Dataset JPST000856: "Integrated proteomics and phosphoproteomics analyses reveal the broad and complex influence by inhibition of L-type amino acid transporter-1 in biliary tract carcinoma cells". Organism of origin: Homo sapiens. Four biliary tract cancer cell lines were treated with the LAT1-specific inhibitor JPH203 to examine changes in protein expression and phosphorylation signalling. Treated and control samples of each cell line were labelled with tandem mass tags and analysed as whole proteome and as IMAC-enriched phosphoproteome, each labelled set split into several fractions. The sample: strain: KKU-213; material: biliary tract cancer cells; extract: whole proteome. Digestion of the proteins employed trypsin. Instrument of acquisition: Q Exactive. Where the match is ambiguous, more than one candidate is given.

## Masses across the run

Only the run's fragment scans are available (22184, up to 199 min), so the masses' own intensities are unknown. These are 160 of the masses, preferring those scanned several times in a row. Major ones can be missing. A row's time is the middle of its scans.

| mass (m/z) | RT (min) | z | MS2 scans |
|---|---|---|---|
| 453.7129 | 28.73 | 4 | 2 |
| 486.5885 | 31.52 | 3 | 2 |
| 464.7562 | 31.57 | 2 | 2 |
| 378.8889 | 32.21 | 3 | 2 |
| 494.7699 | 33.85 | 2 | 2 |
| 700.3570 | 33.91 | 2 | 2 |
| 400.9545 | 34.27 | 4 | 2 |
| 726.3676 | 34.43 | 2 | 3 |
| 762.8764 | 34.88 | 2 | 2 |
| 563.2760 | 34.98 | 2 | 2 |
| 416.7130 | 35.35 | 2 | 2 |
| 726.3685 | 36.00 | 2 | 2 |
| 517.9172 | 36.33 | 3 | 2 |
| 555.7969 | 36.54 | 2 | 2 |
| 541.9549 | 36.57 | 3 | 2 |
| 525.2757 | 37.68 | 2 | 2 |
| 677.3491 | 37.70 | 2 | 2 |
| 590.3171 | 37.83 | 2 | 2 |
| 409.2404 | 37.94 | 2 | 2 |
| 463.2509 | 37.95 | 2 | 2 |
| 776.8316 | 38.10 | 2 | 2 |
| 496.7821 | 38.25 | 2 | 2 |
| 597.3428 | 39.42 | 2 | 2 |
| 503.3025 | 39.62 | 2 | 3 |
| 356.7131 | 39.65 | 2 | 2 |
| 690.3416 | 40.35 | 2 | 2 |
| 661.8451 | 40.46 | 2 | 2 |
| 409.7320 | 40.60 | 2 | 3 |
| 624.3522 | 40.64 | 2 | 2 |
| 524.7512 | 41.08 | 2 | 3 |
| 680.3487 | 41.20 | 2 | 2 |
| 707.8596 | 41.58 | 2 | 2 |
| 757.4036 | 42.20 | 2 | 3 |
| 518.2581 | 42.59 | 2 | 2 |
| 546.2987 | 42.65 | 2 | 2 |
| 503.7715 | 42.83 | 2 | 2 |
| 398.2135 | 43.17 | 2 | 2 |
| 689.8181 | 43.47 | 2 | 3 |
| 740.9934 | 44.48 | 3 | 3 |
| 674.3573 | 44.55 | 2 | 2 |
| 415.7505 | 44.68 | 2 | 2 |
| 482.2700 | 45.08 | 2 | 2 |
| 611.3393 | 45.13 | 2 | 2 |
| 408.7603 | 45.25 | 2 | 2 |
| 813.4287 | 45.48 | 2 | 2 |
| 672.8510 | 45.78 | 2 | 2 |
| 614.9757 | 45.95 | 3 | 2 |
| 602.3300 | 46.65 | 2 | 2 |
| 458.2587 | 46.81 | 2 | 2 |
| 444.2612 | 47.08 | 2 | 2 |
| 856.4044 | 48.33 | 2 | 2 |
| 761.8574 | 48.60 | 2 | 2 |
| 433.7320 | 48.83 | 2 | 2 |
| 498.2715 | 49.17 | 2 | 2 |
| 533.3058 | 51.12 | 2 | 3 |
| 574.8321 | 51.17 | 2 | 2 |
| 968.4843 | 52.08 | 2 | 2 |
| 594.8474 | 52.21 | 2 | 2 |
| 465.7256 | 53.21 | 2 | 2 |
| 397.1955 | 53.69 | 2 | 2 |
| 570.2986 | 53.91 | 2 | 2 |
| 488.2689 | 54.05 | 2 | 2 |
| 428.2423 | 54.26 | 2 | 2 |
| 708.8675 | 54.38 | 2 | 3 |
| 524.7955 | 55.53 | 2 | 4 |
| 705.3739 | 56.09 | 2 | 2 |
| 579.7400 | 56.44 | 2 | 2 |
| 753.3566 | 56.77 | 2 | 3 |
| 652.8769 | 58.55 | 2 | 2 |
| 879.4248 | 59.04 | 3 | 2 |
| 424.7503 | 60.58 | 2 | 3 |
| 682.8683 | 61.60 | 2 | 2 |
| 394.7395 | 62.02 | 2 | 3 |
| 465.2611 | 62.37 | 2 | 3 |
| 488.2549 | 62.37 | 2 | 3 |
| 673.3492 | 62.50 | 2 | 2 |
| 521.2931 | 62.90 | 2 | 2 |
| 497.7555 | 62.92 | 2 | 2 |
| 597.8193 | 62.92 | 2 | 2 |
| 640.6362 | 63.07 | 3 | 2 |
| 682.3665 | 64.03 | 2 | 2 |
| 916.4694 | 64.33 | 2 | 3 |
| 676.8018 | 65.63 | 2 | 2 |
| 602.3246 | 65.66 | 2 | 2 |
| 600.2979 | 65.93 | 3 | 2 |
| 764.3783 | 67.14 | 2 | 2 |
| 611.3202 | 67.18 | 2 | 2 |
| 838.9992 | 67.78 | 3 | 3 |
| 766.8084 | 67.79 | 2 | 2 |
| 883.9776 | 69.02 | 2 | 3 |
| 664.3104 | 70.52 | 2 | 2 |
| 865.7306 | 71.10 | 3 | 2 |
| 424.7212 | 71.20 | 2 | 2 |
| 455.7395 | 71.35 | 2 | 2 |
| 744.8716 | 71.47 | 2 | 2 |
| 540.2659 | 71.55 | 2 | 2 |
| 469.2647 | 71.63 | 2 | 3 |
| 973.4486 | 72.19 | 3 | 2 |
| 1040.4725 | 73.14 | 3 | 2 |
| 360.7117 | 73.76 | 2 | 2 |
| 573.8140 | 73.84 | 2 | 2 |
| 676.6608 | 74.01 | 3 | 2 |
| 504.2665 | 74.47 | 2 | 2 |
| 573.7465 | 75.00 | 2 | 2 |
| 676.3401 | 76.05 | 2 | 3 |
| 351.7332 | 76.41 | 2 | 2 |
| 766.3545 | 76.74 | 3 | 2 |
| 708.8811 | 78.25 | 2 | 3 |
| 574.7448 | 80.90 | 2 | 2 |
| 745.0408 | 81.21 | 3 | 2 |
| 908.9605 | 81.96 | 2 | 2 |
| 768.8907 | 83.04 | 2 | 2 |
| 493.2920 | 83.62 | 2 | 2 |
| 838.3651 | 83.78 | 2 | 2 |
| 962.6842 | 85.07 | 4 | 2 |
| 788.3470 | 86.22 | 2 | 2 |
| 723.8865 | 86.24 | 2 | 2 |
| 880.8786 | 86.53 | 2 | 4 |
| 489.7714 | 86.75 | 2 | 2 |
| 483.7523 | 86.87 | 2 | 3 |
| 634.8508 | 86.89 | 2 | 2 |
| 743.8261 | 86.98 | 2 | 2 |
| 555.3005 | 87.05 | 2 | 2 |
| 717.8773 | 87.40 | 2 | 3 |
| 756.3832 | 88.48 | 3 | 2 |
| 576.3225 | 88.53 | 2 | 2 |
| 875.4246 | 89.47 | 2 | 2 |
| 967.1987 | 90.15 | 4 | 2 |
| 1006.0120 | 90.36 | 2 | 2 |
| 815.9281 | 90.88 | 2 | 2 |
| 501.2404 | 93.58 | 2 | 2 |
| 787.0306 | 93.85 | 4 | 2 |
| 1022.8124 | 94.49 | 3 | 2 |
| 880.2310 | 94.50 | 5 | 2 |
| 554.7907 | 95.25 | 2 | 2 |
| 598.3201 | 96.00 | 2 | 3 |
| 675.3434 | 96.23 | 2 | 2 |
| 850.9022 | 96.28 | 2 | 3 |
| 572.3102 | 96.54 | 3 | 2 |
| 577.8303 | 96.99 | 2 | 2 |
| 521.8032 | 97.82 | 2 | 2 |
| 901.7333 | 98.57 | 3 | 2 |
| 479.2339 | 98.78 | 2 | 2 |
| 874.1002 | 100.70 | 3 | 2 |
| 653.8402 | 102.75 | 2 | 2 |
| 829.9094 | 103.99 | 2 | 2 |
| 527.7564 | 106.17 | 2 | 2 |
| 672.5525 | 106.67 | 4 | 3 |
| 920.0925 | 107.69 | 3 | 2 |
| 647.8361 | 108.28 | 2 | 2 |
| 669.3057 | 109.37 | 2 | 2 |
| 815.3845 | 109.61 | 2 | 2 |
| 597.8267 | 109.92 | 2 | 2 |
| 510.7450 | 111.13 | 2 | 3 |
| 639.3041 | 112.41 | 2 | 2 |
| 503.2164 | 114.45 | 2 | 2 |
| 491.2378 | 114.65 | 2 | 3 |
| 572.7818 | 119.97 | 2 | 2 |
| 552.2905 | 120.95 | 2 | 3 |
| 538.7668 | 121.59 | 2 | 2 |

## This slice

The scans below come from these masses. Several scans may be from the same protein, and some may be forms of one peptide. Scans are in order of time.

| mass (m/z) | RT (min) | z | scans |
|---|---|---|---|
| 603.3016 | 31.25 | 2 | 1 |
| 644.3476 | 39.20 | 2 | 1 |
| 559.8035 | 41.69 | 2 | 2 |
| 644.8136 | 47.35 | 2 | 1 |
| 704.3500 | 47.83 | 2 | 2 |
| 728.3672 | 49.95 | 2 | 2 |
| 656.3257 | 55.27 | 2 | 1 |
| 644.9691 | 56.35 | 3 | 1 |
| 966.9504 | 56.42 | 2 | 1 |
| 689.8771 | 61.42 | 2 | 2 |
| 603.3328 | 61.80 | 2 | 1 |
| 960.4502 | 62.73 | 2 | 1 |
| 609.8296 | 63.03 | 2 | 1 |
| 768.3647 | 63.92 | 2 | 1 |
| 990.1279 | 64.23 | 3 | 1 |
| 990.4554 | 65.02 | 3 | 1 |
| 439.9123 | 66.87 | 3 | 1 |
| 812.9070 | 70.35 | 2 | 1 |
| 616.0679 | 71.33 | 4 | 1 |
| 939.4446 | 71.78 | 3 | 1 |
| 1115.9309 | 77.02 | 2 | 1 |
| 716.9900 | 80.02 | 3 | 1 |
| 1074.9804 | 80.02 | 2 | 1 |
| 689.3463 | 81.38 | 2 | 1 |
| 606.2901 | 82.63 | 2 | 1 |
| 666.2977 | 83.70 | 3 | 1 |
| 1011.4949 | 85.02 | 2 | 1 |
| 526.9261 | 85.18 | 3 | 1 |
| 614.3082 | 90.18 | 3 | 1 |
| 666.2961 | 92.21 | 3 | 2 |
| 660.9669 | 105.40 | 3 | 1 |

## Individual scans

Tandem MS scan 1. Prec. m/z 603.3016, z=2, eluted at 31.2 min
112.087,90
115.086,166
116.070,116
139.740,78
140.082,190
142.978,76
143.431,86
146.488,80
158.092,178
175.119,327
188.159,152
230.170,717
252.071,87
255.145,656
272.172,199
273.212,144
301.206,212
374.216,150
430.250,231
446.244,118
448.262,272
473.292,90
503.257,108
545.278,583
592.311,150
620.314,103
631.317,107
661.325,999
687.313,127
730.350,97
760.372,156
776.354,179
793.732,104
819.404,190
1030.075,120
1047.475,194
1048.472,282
Peak identities:
- 175.119: y1
- 272.172: y2
- 503.257: y5
- 661.325: y7
- 776.354: y8
- 301.206: b1
- 430.250: b2
- 545.278: b3
- 760.372: b6
- 158.092: y1-NH3
- 255.145: y2-NH3
- 273.212: a1
- 112.087: imm. R-NH3
- 230.170: tag ion
Best candidate: [TMT6plex]-AEN[Deamidated]GTGSSPR, near certain, 99%

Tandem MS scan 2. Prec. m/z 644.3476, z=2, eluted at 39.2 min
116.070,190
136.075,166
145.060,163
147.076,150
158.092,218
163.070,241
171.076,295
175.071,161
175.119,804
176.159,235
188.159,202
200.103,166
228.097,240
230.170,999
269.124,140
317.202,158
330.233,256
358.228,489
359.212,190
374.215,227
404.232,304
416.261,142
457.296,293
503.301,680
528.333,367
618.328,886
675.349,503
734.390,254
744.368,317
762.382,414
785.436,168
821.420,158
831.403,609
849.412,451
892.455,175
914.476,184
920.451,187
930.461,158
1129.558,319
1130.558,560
Peak identities:
- 175.119: y1
- 374.215: y3
- 930.461: y8
- 358.228: b1
- 457.296: b2
- 528.333: b3
- 785.436: b5
- 914.476: b6
- 158.092: y1-NH3
- 330.233: a1
- 230.170: tag ion
Best candidate: [TMT6plex]-QVAQQ[Deamidated]EAQR, likely, 75%; [TMT6plex]-QVAQ[Deamidated]QEAQR, long shot, 20%
The fragments leave the site open.

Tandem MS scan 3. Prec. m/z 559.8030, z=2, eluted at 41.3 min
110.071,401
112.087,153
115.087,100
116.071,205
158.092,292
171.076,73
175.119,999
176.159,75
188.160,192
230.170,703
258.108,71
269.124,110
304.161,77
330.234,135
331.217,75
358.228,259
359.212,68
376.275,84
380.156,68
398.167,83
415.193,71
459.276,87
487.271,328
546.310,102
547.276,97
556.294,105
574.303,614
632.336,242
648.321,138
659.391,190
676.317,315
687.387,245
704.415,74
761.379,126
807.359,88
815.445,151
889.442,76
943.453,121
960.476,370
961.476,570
Peak identities:
- 175.119: y1
- 304.161: y2
- 632.336: y5
- 761.379: y6
- 358.228: b1
- 487.271: b2
- 574.303: b3
- 687.387: b4
- 815.445: b5
- 158.092: y1-NH3
- 415.193: y3-NH3
- 556.294: b3-H2O
- 330.234: a1
- 459.276: a2
- 546.310: a3
- 659.391: a4
- 258.108: int. QE
- 112.087: imm. R-NH3
- 230.170: tag ion
Best candidate: [TMT6plex]-QESLQER, near certain, 99%

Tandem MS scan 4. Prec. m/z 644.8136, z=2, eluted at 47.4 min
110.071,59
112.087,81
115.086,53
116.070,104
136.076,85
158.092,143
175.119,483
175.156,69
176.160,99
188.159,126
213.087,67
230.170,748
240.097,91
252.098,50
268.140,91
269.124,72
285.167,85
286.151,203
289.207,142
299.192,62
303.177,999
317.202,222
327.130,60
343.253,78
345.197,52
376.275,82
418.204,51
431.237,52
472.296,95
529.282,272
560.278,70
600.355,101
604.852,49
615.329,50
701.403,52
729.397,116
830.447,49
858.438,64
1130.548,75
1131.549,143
Peak identities:
- 175.119: y1
- 303.177: y2
- 418.204: y3
- 317.202: b1
- 529.282: b3
- 158.092: y1-NH3
- 285.167: y2-H2O
- 286.151: y2-NH3
- 289.207: a1
- 213.087: int. PD
- 327.130: int. PDN
- 112.087: imm. R-NH3
- 230.170: tag ion
Best candidate: [TMT6plex]-SPDNPMN[Deamidated]QR, near certain, 99%

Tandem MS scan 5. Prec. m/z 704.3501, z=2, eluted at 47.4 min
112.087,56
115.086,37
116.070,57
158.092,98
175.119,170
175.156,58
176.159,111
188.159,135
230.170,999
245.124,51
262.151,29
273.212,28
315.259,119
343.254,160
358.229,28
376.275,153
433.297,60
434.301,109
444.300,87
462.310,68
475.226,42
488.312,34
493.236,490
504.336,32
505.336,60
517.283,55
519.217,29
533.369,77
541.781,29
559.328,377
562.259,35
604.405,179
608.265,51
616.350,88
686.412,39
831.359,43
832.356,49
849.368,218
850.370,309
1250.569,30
Peak identities:
- 175.119: y1
- 262.151: y2
- 493.236: y5
- 608.265: y6
- 849.368: y9
- 343.254: b1
- 444.300: b2
- 559.328: b3
- 616.350: b4
- 158.092: y1-NH3
- 245.124: y2-NH3
- 475.226: y5-H2O
- 831.359: y9-H2O
- 315.259: a1
- 112.087: imm. R-NH3
- 230.170: tag ion
Best candidate: [TMT6plex]-LTN[Deamidated]GPSN[Deamidated]GSSSR, near certain, 99%

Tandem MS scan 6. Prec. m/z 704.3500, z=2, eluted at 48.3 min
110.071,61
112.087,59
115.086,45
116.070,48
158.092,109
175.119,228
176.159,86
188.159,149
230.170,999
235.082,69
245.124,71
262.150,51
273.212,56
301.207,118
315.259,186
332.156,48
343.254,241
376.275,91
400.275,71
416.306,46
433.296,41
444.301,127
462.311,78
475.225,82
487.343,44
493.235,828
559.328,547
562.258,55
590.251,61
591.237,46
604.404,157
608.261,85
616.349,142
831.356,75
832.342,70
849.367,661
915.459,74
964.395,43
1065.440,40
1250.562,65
The same precursor as scan 5. Shared peaks include that scan's b2, b3, b4, y1, y2, y5, y6 and y9.
Peak identities:
- 175.119: y1
- 262.150: y2
- 493.235: y5
- 608.261: y6
- 849.367: y9
- 964.395: y10
- 1065.440: y11
- 343.254: b1
- 444.301: b2
- 559.328: b3
- 616.349: b4
- 915.459: b7
- 158.092: y1-NH3
- 245.124: y2-NH3
- 332.156: y3-NH3
- 475.225: y5-H2O
- 590.251: y6-H2O
- 591.237: y6-NH3
- 831.356: y9-H2O
- 832.342: y9-NH3
- 315.259: a1
- 416.306: a2
- 112.087: imm. R-NH3
- 230.170: tag ion
Best candidate: [TMT6plex]-LTN[Deamidated]GPSN[Deamidated]GSSSR, near certain, 99%

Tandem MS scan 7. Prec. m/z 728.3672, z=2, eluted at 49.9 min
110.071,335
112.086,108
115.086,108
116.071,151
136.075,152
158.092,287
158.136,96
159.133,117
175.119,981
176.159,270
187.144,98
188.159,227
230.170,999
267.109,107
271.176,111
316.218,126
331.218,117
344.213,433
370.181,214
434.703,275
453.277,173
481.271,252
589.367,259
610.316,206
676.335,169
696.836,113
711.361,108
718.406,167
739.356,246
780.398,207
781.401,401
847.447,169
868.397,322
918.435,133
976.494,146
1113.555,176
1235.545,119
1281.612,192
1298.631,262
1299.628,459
Peak identities:
- 175.119: y1
- 780.398: y7
- 331.218: b1
- 676.335: b4
- 918.435: b7
- 1281.612: b10
- 158.092: y1-NH3
- 112.086: imm. R-NH3
- 136.075: imm. Y
- 230.170: tag ion
Best candidate: [TMT6plex]-TETN[Deamidated]GGQVTYR, toss-up, 60%; [TMT6plex]-NHEEEVNSLR, long shot, 15%; none of these, long shot, 25%
Another sequence also explains some of the peaks.

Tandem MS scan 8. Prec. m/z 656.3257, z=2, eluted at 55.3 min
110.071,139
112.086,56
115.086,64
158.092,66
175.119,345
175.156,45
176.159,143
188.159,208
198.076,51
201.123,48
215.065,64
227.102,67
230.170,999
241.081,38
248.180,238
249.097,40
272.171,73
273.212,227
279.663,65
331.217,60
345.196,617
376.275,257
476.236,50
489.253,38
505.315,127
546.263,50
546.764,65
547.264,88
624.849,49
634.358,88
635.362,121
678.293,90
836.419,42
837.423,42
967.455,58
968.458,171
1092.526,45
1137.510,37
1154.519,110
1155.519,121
Peak identities:
- 376.275: y1
- 505.315: y2
- 634.358: y3
- 836.419: y5
- 967.455: y6
- 345.196: b1
- 476.236: b2
- 678.293: b4
- 230.170: tag ion
- 837.423: y5 iso1
Best candidate: [TMT6plex]-DMDSEEK[TMT6plex], near certain, 98%

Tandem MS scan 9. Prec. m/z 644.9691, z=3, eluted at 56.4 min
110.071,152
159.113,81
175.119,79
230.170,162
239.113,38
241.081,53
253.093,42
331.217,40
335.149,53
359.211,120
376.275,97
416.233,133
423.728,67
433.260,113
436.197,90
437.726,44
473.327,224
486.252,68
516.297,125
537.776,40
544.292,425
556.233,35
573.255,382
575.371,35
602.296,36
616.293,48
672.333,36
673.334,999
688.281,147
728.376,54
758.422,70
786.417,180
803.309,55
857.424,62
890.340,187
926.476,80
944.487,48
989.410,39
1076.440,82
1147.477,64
Peak identities:
- 175.119: y1
- 335.149: y2
- 436.197: y3
- 573.255: y4
- 688.281: y5
- 803.309: y6
- 890.340: y7
- 989.410: y8
- 1076.440: y9
- 1147.477: y10
- 359.211: b1
- 416.233: b2
- 544.292: b3
- 673.334: b4
- 786.417: b5
- 944.487: b7
- 556.233: y4-NH3
- 926.476: b7-H2O
- 331.217: a1
- 516.297: a3
- 758.422: a5
- 239.113: int. HT
- 253.093: int. DH
- 110.071: imm. H
- 230.170: tag ion
Best candidate: [TMT6plex]-EGQEIASVSDDHTC[Carbamidomethyl]R, near certain, 99%

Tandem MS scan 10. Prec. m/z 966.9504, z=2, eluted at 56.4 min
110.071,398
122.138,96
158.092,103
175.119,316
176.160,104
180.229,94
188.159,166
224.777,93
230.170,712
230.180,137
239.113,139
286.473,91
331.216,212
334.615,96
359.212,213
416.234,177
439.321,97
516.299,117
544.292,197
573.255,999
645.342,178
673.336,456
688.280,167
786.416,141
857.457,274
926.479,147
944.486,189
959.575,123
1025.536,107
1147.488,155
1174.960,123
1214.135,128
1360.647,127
The same neutral mass as scan 9, in a different charge state and at about the same time. Recurring here: that scan's b3, b4, b5, b7, y1, y4, y5 and y10.
Peak identities:
- 175.119: y1
- 573.255: y4
- 688.280: y5
- 1147.488: y10
- 359.212: b1
- 416.234: b2
- 544.292: b3
- 673.336: b4
- 786.416: b5
- 857.457: b6
- 944.486: b7
- 1360.647: b11
- 158.092: y1-NH3
- 926.479: b7-H2O
- 1025.536: b8-H2O
- 331.216: a1
- 516.299: a3
- 645.342: a4
- 239.113: int. HT
- 110.071: imm. H
- 230.170: tag ion
Best candidate: [TMT6plex]-EGQEIASVSDDHTC[Carbamidomethyl]R, near certain, 99%

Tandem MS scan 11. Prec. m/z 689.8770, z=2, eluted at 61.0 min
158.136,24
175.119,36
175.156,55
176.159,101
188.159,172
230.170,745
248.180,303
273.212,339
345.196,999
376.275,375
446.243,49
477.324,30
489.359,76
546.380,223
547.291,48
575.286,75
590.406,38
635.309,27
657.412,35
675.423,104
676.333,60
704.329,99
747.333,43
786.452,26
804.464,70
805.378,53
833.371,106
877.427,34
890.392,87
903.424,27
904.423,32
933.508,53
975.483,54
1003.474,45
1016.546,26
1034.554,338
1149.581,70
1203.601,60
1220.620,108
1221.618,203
Peak identities:
- 376.275: y1
- 489.359: y2
- 546.380: y3
- 675.423: y4
- 804.464: y5
- 933.508: y6
- 1034.554: y7
- 345.196: b1
- 446.243: b2
- 575.286: b3
- 704.329: b4
- 833.371: b5
- 890.392: b6
- 1003.474: b7
- 657.412: y4-H2O
- 786.452: y5-H2O
- 1016.546: y7-H2O
- 547.291: a3
- 676.333: a4
- 805.378: a5
- 975.483: a7
- 230.170: tag ion
Best candidate: [TMT6plex]-N[Deamidated]TEEEGLK[TMT6plex], near certain, 99%

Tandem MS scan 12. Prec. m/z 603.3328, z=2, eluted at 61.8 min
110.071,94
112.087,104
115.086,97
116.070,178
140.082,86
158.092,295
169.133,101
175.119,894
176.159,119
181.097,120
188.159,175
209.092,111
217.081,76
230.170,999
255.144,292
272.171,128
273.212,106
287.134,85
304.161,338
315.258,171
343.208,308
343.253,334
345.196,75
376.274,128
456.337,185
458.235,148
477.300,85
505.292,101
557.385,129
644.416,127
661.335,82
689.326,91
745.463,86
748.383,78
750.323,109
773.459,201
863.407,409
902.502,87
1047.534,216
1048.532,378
Peak identities:
- 175.119: y1
- 304.161: y2
- 750.323: y6
- 863.407: y7
- 343.253: b1
- 456.337: b2
- 557.385: b3
- 644.416: b4
- 773.459: b5
- 902.502: b6
- 158.092: y1-NH3
- 287.134: y2-NH3
- 315.258: a1
- 745.463: a5
- 217.081: int. SE
- 112.087: imm. R-NH3
- 230.170: tag ion
Best candidate: [TMT6plex]-LITSEEER, near certain, 99%

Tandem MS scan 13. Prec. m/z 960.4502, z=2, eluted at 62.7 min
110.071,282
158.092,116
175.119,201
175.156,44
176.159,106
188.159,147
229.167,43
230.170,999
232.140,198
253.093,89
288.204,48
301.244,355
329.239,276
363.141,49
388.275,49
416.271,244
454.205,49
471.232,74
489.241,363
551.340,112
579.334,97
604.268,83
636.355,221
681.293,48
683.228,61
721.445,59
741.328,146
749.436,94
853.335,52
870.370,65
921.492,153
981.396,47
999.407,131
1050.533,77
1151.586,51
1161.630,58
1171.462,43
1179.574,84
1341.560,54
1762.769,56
Peak identities:
- 175.119: y1
- 232.140: y2
- 489.241: y4
- 604.268: y5
- 741.328: y6
- 870.370: y7
- 999.407: y8
- 1171.462: y10
- 1341.560: y12
- 329.239: b1
- 416.271: b2
- 579.334: b3
- 636.355: b4
- 749.436: b5
- 921.492: b7
- 1050.533: b8
- 1179.574: b9
- 158.092: y1-NH3
- 471.232: y4-H2O
- 853.335: y7-NH3
- 981.396: y8-H2O
- 301.244: a1
- 388.275: a2
- 551.340: a3
- 721.445: a5
- 253.093: int. HD
- 110.071: imm. H
- 230.170: tag ion
Best candidate: [TMT6plex]-VSYGIGDEEHDQEGR, near certain, 99%

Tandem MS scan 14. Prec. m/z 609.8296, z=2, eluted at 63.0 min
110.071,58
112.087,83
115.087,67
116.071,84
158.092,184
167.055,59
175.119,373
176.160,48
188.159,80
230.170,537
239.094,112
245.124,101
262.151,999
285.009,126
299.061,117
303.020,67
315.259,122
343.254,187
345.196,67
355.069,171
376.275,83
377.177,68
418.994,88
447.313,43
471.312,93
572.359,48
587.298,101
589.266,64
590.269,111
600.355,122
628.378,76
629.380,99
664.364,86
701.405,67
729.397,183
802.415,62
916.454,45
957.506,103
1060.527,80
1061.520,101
Peak identities:
- 175.119: y1
- 262.151: y2
- 377.177: y3
- 343.254: b1
- 471.312: b2
- 600.355: b3
- 729.397: b4
- 957.506: b6
- 158.092: y1-NH3
- 245.124: y2-NH3
- 315.259: a1
- 572.359: a3
- 701.405: a4
- 112.087: imm. R-NH3
- 230.170: tag ion
Best candidate: [TMT6plex]-IQEELN[Deamidated]SR, near certain, 99%

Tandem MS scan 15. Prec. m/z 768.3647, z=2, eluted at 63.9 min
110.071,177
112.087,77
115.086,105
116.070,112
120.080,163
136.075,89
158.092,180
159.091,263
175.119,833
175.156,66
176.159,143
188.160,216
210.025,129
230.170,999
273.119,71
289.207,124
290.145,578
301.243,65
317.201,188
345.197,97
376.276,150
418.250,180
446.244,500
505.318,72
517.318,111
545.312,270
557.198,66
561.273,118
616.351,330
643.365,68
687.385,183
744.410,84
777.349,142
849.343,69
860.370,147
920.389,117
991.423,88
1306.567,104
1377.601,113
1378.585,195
Peak identities:
- 175.119: y1
- 290.145: y2
- 849.343: y8
- 920.389: y9
- 991.423: y10
- 317.201: b1
- 446.244: b2
- 545.312: b3
- 616.351: b4
- 687.385: b5
- 744.410: b6
- 158.092: y1-NH3
- 273.119: y2-NH3
- 289.207: a1
- 418.250: a2
- 517.318: a3
- 112.087: imm. R-NH3
- 159.091: imm. W
- 230.170: tag ion
Best candidate: [TMT6plex]-SEVAAGGGSWDDR, near certain, 99%

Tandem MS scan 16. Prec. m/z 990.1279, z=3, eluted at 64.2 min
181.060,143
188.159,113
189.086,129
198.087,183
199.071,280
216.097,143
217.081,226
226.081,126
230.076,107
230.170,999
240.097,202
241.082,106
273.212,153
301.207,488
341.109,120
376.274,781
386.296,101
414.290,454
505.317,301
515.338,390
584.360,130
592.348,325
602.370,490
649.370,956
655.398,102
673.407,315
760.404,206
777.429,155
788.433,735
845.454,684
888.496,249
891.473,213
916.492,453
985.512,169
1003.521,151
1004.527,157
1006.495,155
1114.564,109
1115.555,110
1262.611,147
Peak identities:
- 376.274: y1
- 505.317: y2
- 592.348: y3
- 649.370: y4
- 777.429: y5
- 891.473: y6
- 1006.495: y7
- 301.207: b1
- 414.290: b2
- 515.338: b3
- 602.370: b4
- 673.407: b5
- 788.433: b6
- 845.454: b7
- 916.492: b8
- 1003.521: b9
- 760.404: y5-NH3
- 584.360: b4-H2O
- 655.398: b5-H2O
- 985.512: b9-H2O
- 1114.564: b10-H2O
- 273.212: a1
- 386.296: a2
- 888.496: a8
- 189.086: int. TS
- 198.087: int. QS-H2O
- 199.071: int. SE-H2O
- 216.097: int. QS
- 217.081: int. SE
- 230.076: int. ND
- 230.170: tag ion
- 1004.527: b9 iso1
Best candidate: [TMT6plex]-ALTSADGASEEQSQNDEDNQGSEK[TMT6plex], near certain, 99%

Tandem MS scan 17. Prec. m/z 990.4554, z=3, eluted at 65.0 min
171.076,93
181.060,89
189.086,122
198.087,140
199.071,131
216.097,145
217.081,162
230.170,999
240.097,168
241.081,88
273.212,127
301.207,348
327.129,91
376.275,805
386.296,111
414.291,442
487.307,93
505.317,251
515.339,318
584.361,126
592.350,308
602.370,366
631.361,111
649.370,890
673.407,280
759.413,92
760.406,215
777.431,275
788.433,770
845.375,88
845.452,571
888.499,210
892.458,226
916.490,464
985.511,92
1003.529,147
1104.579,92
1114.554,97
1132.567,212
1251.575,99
Relative to scan 16, this peptide measures about 0.98 Da heavier. Shared peaks include scan 16's b7, b8, b9, y1, y2, y3, y4 and y5. Shifted by that mass: scan 16's y6 to 892.458.
Peak identities:
- 376.275: y1
- 505.317: y2
- 592.350: y3
- 649.370: y4
- 777.431: y5
- 892.458: y6
- 301.207: b1
- 414.291: b2
- 515.339: b3
- 602.370: b4
- 673.407: b5
- 788.433: b6
- 845.452: b7
- 916.490: b8
- 1003.529: b9
- 1132.567: b10
- 487.307: y2-H2O
- 631.361: y4-H2O
- 759.413: y5-H2O
- 760.406: y5-NH3
- 584.361: b4-H2O
- 985.511: b9-H2O
- 1114.554: b10-H2O
- 273.212: a1
- 386.296: a2
- 888.499: a8
- 1104.579: a10
- 171.076: int. TS-H2O
- 189.086: int. TS
- 198.087: int. QS-H2O
- 199.071: int. SE-H2O
- 216.097: int. QS
- 217.081: int. SE
- 230.170: tag ion
Best candidate: [TMT6plex]-ALTSADGASEEQSQNDEDN[Deamidated]QGSEK[TMT6plex], very likely, 95%

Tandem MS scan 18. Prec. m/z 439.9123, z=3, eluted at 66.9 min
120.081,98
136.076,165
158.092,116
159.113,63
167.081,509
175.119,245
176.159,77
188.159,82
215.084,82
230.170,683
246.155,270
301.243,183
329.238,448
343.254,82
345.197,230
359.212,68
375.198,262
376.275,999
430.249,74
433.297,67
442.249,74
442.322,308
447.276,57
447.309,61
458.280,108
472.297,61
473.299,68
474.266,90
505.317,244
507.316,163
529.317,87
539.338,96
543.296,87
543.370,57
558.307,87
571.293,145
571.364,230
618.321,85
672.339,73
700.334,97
Peak identities:
- 175.119: y1
- 246.155: y2
- 375.198: y3
- 474.266: y4
- 618.321: y6
- 329.238: b1
- 442.322: b2
- 571.364: b3
- 158.092: y1-NH3
- 301.243: a1
- 543.370: a3
- 230.170: tag ion
Best candidate: [TMT6plex]-VLEEGSVEAR, near certain, 99%

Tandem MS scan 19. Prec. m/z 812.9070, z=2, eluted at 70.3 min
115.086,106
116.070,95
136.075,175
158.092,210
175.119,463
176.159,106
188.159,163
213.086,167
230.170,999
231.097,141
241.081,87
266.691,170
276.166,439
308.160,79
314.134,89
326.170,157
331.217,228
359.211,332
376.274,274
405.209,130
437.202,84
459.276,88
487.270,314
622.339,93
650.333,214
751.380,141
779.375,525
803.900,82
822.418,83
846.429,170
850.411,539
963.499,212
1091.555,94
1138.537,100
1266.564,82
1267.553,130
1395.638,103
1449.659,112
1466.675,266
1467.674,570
Peak identities:
- 175.119: y1
- 276.166: y2
- 405.209: y3
- 846.429: y7
- 1138.537: y9
- 359.211: b1
- 487.270: b2
- 650.333: b3
- 779.375: b4
- 850.411: b5
- 963.499: b6
- 1091.555: b7
- 158.092: y1-NH3
- 331.217: a1
- 459.276: a2
- 622.339: a3
- 751.380: a4
- 822.418: a5
- 803.900: parent-H2O++
- 213.086: int. ET-H2O
- 231.097: int. ET
- 136.075: imm. Y
- 230.170: tag ion
Best candidate: [TMT6plex]-EQYEALQEETR, near certain, 99%

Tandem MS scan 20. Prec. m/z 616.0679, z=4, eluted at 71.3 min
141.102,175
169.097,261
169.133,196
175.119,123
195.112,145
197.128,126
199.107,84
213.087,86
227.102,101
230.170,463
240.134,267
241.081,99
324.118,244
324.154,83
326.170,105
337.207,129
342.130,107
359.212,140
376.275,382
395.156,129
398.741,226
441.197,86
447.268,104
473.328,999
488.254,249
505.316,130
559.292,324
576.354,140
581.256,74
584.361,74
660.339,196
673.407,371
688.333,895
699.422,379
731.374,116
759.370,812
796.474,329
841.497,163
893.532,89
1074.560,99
Peak identities:
- 376.275: y1
- 473.328: y2
- 699.422: y4
- 796.474: y5
- 398.741: y5++
- 893.532: y6
- 447.268: y6++
- 359.212: b1
- 488.254: b2
- 559.292: b3
- 688.333: b4
- 759.370: b5
- 584.361: y3-H2O
- 660.339: a4
- 731.374: a5
- 141.102: int. AP-CO
- 169.097: int. AP
- 169.133: int. PV-CO
- 195.112: int. PP
- 197.128: int. PV
- 199.107: int. PE-CO
- 227.102: int. PE
- 324.154: int. PPE
- 326.170: int. PVE
- 441.197: int. PVED
- 230.170: tag ion
Best candidate: [TMT6plex]-EEAEAPVEDGSQPPPPEPK[TMT6plex], near certain, 99%

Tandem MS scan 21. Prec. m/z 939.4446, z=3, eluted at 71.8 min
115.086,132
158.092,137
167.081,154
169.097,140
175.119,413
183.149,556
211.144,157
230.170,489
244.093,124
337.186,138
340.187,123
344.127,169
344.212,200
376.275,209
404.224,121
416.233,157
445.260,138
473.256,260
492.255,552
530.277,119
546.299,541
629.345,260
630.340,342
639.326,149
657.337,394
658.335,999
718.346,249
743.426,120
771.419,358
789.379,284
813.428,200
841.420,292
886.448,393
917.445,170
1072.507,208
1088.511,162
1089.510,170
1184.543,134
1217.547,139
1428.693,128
Peak identities:
- 175.119: y1
- 404.224: y4
- 546.299: y6
- 718.346: y8
- 789.379: y9
- 917.445: y10
- 1088.511: y12
- 1217.547: y13
- 344.212: b1
- 473.256: b2
- 530.277: b3
- 658.335: b4
- 771.419: b5
- 886.448: b6
- 1072.507: b8
- 158.092: y1-NH3
- 445.260: a2
- 630.340: a4
- 743.426: a5
- 183.149: int. PI-CO
- 211.144: int. PI
- 244.093: int. AGD
- 340.187: int. PIE
- 230.170: tag ion
- 1089.510: y12 iso1
Best candidate: [TMT6plex]-NEGQLN[Deamidated]GETN[Deamidated]TPIEGNQAGDAAASAR, very likely, 85%; [TMT6plex]-NEGQLN[Deamidated]GETNTPIEGNQAGDAAASAR selected as M+1, long shot, 15%
Deamidation and a 13C precursor both add about 1 Da.

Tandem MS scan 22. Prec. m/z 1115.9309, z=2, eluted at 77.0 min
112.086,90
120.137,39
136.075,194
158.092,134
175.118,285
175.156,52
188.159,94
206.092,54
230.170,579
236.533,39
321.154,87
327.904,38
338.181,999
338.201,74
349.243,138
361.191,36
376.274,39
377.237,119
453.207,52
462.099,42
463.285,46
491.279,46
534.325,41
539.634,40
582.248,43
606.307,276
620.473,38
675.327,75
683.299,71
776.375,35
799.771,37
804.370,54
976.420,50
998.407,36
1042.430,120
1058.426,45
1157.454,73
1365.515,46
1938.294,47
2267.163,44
Peak identities:
- 175.118: y1
- 338.181: y2
- 453.207: y3
- 582.248: y4
- 683.299: y5
- 1042.430: y8
- 1157.454: y9
- 377.237: b1
- 491.279: b2
- 606.307: b3
- 158.092: y1-NH3
- 321.154: y2-NH3
- 675.327: b4-H3PO4
- 804.370: b5-H3PO4
- 976.420: b7-H3PO4
- 349.243: a1
- 463.285: a2
- 112.086: imm. R-NH3
- 136.075: imm. Y
- 230.170: tag ion
Best candidate: [TMT6plex]-FNDS[Phospho]EGDDTEETEDYR, near certain, 99%

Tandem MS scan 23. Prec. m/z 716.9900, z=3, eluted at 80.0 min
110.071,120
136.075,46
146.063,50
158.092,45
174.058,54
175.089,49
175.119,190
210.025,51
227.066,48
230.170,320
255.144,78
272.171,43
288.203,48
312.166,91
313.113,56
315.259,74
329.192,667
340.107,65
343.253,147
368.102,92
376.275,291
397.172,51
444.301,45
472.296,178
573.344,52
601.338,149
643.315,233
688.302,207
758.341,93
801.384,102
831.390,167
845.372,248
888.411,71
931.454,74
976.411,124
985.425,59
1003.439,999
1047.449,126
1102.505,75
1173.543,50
Peak identities:
- 175.119: y1
- 272.171: y2
- 329.192: y3
- 643.315: y6
- 758.341: y7
- 845.372: y8
- 976.411: y9
- 1047.449: y10
- 343.253: b1
- 472.296: b2
- 601.338: b3
- 831.390: b5
- 888.411: b6
- 1003.439: b7
- 1102.505: b8
- 1173.543: b9
- 158.092: y1-NH3
- 255.144: y2-NH3
- 312.166: y3-NH3
- 985.425: b7-H2O
- 315.259: a1
- 444.301: a2
- 573.344: a3
- 230.170: tag ion
Best candidate: [TMT6plex]-LEEDDGDVAMSDAQDGPR, near certain, 99%

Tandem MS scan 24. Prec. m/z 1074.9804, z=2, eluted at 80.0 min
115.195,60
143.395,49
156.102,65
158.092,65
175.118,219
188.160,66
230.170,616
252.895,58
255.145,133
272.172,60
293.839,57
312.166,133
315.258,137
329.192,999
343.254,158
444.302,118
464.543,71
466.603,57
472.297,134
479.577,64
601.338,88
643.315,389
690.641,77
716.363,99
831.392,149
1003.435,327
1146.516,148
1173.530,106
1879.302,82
The same neutral mass as scan 23, in a different charge state and at about the same time. Shared peaks include that scan's b2, b3, b5, b7, y1, y2, y3 and y6.
Peak identities:
- 175.118: y1
- 272.172: y2
- 329.192: y3
- 643.315: y6
- 1146.516: y11
- 343.254: b1
- 472.297: b2
- 601.338: b3
- 716.363: b4
- 831.392: b5
- 1003.435: b7
- 158.092: y1-NH3
- 255.145: y2-NH3
- 312.166: y3-NH3
- 315.258: a1
- 444.302: a2
- 230.170: tag ion
Best candidate: [TMT6plex]-LEEDDGDVAMSDAQDGPR, near certain, 99%

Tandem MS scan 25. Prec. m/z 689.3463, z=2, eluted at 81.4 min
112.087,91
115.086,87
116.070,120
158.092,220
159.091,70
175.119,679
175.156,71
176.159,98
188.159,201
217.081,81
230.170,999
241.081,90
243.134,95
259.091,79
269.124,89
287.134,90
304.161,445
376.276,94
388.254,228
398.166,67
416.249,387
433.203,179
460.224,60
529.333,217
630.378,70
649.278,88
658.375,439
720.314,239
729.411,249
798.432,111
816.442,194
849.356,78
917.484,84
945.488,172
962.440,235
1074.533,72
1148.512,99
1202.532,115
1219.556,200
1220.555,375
Peak identities:
- 175.119: y1
- 304.161: y2
- 433.203: y3
- 649.278: y5
- 720.314: y6
- 849.356: y7
- 962.440: y8
- 416.249: b1
- 529.333: b2
- 658.375: b3
- 729.411: b4
- 816.442: b5
- 945.488: b6
- 1074.533: b7
- 158.092: y1-NH3
- 287.134: y2-NH3
- 798.432: b5-H2O
- 388.254: a1
- 630.378: a3
- 217.081: int. SE
- 241.081: int. EE-H2O
- 243.134: int. LE
- 259.091: int. EE
- 112.087: imm. R-NH3
- 159.091: imm. W
- 230.170: tag ion
Best candidate: [TMT6plex]-WLEASEEER, near certain, 99%

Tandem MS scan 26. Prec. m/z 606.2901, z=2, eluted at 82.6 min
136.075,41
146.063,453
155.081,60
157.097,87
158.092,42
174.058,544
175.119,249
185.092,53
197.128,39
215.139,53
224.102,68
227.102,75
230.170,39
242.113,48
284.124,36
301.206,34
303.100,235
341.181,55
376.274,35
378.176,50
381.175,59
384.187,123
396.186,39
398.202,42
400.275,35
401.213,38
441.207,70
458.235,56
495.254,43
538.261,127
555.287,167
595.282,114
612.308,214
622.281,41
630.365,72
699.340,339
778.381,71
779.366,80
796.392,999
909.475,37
Peak identities:
- 175.119: y1
- 401.213: y3
- 458.235: y4
- 555.287: y5
- 612.308: y6
- 699.340: y7
- 796.392: y8
- 909.475: y9
- 174.058: b1
- 303.100: b2
- 158.092: y1-NH3
- 384.187: y3-NH3
- 441.207: y4-NH3
- 538.261: y5-NH3
- 595.282: y6-NH3
- 778.381: y8-H2O
- 779.366: y8-NH3
- 146.063: a1
- 155.081: int. GP
- 157.097: int. PS-CO
- 185.092: int. PS
- 224.102: int. PSG-H2O
- 227.102: int. PE
- 242.113: int. PSG
- 284.124: int. GPE
- 381.175: int. PGPE
- 396.186: int. PSGPG
Best candidate: [Acetyl]-MELPSGPGPER, near certain, 99%

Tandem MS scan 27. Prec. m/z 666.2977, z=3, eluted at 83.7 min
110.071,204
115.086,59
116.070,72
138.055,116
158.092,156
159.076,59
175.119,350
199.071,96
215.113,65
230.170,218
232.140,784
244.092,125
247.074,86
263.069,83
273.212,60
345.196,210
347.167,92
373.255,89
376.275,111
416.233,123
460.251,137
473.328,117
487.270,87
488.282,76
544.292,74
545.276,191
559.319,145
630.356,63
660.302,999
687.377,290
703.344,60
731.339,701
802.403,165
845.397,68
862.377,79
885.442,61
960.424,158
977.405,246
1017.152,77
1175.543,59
Peak identities:
- 175.119: y1
- 232.140: y2
- 347.167: y3
- 460.251: y4
- 559.319: y5
- 630.356: y6
- 687.377: y7
- 802.403: y8
- 345.196: b1
- 416.233: b2
- 545.276: b3
- 660.302: b4
- 731.339: b5
- 862.377: b6
- 977.405: b7
- 158.092: y1-NH3
- 215.113: y2-NH3
- 885.442: y9-CH4SO
- 703.344: a5
- 244.092: int. DGA
- 247.074: int. MD
- 263.069: int. M[Oxidation]D
- 230.170: tag ion
Best candidate: [TMT6plex]-DAEDAMDAM[Oxidation]DGAVLDGR, near certain, 99%
Probably co-isolated: [TMT6plex]-DQAWDDVVR (2+), giving y3 373.255, y4 488.282, b3 544.292, b5 845.397, b6 960.424

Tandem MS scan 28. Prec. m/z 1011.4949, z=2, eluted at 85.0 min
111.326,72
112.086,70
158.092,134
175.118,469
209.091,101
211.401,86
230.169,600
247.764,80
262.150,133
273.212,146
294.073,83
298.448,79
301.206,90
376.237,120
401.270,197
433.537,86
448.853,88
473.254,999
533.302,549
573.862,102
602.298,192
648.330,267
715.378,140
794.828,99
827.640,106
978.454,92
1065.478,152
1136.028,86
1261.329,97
Peak identities:
- 175.118: y1
- 533.302: y5
- 648.330: y6
- 978.454: y10
- 1065.478: y11
- 301.206: b1
- 473.254: b3
- 602.298: b4
- 715.378: b5
- 158.092: y1-NH3
- 273.212: a1
- 112.086: imm. R-NH3
- 230.169: tag ion
Best candidate: [TMT6plex]-AGN[Deamidated]ELLESSAGDDASSLR, near certain, 98%

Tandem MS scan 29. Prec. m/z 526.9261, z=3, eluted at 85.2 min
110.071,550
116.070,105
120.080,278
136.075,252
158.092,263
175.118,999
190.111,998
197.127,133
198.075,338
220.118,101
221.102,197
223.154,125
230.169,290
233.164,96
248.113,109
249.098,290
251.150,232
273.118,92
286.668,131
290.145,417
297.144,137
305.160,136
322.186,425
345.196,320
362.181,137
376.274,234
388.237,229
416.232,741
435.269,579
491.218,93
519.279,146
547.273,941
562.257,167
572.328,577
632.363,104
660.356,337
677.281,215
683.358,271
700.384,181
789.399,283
Peak identities:
- 175.118: y1
- 290.145: y2
- 491.218: y4
- 562.257: y5
- 677.281: y6
- 345.196: b1
- 416.232: b2
- 547.273: b3
- 660.356: b4
- 789.399: b5
- 158.092: y1-NH3
- 273.118: y2-NH3
- 388.237: a2
- 519.279: a3
- 632.363: a4
- 230.169: tag ion
Best candidate: [TMT6plex]-DAMLELN[Deamidated]ASNDR, very likely, 95%

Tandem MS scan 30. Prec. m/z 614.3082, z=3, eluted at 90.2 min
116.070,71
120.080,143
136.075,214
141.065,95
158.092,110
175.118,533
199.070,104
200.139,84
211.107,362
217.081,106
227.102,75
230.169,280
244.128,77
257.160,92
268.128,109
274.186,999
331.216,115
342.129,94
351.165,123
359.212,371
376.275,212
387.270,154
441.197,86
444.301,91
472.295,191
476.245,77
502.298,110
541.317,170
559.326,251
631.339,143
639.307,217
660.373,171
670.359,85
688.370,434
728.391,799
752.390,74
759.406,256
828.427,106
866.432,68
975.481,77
Peak identities:
- 175.118: y1
- 274.186: y2
- 476.245: y4
- 639.307: y5
- 752.390: y6
- 866.432: y7
- 359.212: b1
- 472.295: b2
- 559.326: b3
- 688.370: b4
- 759.406: b5
- 975.481: b7
- 158.092: y1-NH3
- 257.160: y2-NH3
- 541.317: b3-H2O
- 670.359: b4-H2O
- 828.427: b6-H2O
- 331.216: a1
- 444.301: a2
- 660.373: a4
- 199.070: int. SE-H2O
- 217.081: int. SE
- 136.075: imm. Y
- 230.169: tag ion
Best candidate: [TMT6plex]-EISEASENIYSDVR, near certain, 99%

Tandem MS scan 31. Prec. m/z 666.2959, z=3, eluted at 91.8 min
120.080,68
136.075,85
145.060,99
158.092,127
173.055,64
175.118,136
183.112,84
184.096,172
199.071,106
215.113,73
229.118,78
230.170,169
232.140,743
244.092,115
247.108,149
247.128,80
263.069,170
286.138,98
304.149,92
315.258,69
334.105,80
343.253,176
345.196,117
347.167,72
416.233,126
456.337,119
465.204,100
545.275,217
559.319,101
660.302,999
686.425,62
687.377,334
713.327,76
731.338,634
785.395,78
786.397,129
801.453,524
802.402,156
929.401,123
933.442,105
The same precursor as scan 27, but 8 min later. A modification may sit on another residue here, which would move the fragments between the two sites. The peaks in common include scan 27's b4, b5, y1, y2, y3, y5, y7 and y8.
Peak identities:
- 175.118: y1
- 232.140: y2
- 347.167: y3
- 559.319: y5
- 687.377: y7
- 802.402: y8
- 933.442: y9
- 345.196: b1
- 416.233: b2
- 545.275: b3
- 660.302: b4
- 731.338: b5
- 158.092: y1-NH3
- 215.113: y2-NH3
- 713.327: b5-H2O
- 929.401: b7-CH4SO
- 145.060: int. DG-CO
- 173.055: int. DG
- 229.118: int. LD
- 244.092: int. DGA
- 263.069: int. M[Oxidation]D
- 286.138: int. LDG
- 334.105: int. DAM[Oxidation]
- 230.170: tag ion
Best candidate: [TMT6plex]-DAEDAM[Oxidation]DAMDGAVLDGR, very likely, 90%; [TMT6plex]-DAEDAMDAM[Oxidation]DGAVLDGR, long shot, 5%
The fragments leave the site open.

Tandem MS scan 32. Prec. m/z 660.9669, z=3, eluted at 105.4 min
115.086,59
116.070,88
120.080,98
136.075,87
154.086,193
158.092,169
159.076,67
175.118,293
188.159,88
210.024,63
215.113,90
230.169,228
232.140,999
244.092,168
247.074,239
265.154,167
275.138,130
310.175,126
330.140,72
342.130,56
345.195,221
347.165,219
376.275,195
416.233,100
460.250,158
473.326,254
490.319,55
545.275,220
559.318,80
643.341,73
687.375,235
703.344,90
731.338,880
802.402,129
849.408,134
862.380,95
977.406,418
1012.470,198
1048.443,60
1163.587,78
Against scan 31, the neutral mass is about 15.99 Da lighter. Recurring here: that scan's b3, b5, y1, y2, y3, y5, y7 and y8.
Peak identities:
- 175.118: y1
- 232.140: y2
- 347.165: y3
- 460.250: y4
- 559.318: y5
- 687.375: y7
- 802.402: y8
- 345.195: b1
- 416.233: b2
- 545.275: b3
- 731.338: b5
- 862.380: b6
- 977.406: b7
- 1048.443: b8
- 158.092: y1-NH3
- 215.113: y2-NH3
- 330.140: y3-NH3
- 703.344: a5
- 244.092: int. DGA
- 247.074: int. MD
- 230.169: tag ion
Best candidate: [TMT6plex]-DAEDAMDAMDGAVLDGR, near certain, 99%

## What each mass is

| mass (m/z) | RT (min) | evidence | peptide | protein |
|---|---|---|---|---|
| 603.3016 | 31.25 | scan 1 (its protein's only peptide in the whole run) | [TMT6plex]-AEN[Deamidated]GTGSSPR | EXOSC5 (rests on one peptide) |
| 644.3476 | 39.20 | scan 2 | [TMT6plex]-QVAQQ[Deamidated]EAQR (site uncertain) | PHB2 |
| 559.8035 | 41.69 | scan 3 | [TMT6plex]-QESLQER | AUP1 |
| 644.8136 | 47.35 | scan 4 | [TMT6plex]-SPDNPMN[Deamidated]QR | CCDC124 |
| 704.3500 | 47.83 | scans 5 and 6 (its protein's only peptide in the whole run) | [TMT6plex]-LTN[Deamidated]GPSN[Deamidated]GSSSR | WTAP (rests on one peptide) |
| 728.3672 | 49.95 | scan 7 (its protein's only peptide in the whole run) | [TMT6plex]-TETN[Deamidated]GGQVTYR (uncertain) | USF2, if the peptide is right (rests on one peptide) |
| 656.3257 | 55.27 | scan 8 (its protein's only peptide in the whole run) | [TMT6plex]-DMDSEEK[TMT6plex] | RASSF9 (rests on one peptide) |
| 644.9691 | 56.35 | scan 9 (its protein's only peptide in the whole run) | [TMT6plex]-EGQEIASVSDDHTC[Carbamidomethyl]R | NUP37 (rests on one peptide) |
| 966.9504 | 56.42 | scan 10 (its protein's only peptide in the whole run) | [TMT6plex]-EGQEIASVSDDHTC[Carbamidomethyl]R | NUP37 (rests on one peptide) |
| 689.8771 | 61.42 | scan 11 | [TMT6plex]-N[Deamidated]TEEEGLK[TMT6plex] | BCLAF1 |
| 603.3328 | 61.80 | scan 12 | [TMT6plex]-LITSEEER | TP53BP1 |
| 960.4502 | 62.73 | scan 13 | [TMT6plex]-VSYGIGDEEHDQEGR | APEX1 |
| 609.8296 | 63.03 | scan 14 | [TMT6plex]-IQEELN[Deamidated]SR | MACF1 |
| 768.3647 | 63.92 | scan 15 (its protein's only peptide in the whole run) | [TMT6plex]-SEVAAGGGSWDDR | MAP1S (rests on one peptide) |
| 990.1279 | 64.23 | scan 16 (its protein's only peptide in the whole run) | [TMT6plex]-ALTSADGASEEQSQNDEDNQGSEK[TMT6plex] | MRPS27 (rests on one peptide) |
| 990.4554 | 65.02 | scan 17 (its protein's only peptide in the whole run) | [TMT6plex]-ALTSADGASEEQSQNDEDN[Deamidated]QGSEK[TMT6plex] | MRPS27 (rests on one peptide) |
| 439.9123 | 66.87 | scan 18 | [TMT6plex]-VLEEGSVEAR | CCDC124 |
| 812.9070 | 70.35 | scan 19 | [TMT6plex]-EQYEALQEETR | MACF1 |
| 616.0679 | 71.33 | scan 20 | [TMT6plex]-EEAEAPVEDGSQPPPPEPK[TMT6plex] | HYOU1 |
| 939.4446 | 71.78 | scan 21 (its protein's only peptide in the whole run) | [TMT6plex]-NEGQLN[Deamidated]GETN[Deamidated]TPIEGNQAGDAAASAR | SON (rests on one peptide) |
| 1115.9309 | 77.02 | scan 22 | [TMT6plex]-FNDS[Phospho]EGDDTEETEDYR | BCLAF1 |
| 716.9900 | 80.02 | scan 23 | [TMT6plex]-LEEDDGDVAMSDAQDGPR | NXF1 |
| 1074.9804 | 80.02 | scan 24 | [TMT6plex]-LEEDDGDVAMSDAQDGPR | NXF1 |
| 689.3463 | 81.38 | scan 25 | [TMT6plex]-WLEASEEER | BOP1 |
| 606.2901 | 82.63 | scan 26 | [Acetyl]-MELPSGPGPER | AUP1 |
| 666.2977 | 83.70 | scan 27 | [TMT6plex]-DAEDAMDAM[Oxidation]DGAVLDGR | SRSF2 |
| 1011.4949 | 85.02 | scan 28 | [TMT6plex]-AGN[Deamidated]ELLESSAGDDASSLR | MACF1 |
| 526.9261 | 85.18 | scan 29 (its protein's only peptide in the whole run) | [TMT6plex]-DAMLELN[Deamidated]ASNDR | RFC2 (rests on one peptide) |
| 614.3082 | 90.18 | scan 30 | [TMT6plex]-EISEASENIYSDVR | AHCTF1 |
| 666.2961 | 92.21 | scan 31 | [TMT6plex]-DAEDAM[Oxidation]DAMDGAVLDGR (site uncertain) | SRSF2 |
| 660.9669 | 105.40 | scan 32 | [TMT6plex]-DAEDAMDAMDGAVLDGR | SRSF2 |

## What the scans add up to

- Scans 3 and 26: 2 peptides of Lipid droplet-regulating VLDL assembly factor AUP1 (AUP1, Q9Y679). These scans cover residues 1-11 and 383-389 of its 410 residues.
- Scans 4 and 18: 2 peptides of Coiled-coil domain-containing protein 124 (CCDC124, Q96CT7). These scans cover residues 136-145 and 207-215 of its 223 residues.
- Scans 11 and 22: 2 peptides of Bcl-2-associated transcription factor 1 (BCLAF1, Q9NYF8). These scans cover residues 394-409 and 430-437 of its 920 residues.
- Scans 14, 19 and 28: 3 peptides of Microtubule-actin cross-linking factor 1, isoforms 1/2/3/4/5 (MACF1, Q9UPN3). These scans cover residues 3708-3718, 4550-4557 and 6286-6303 of its 7388 residues.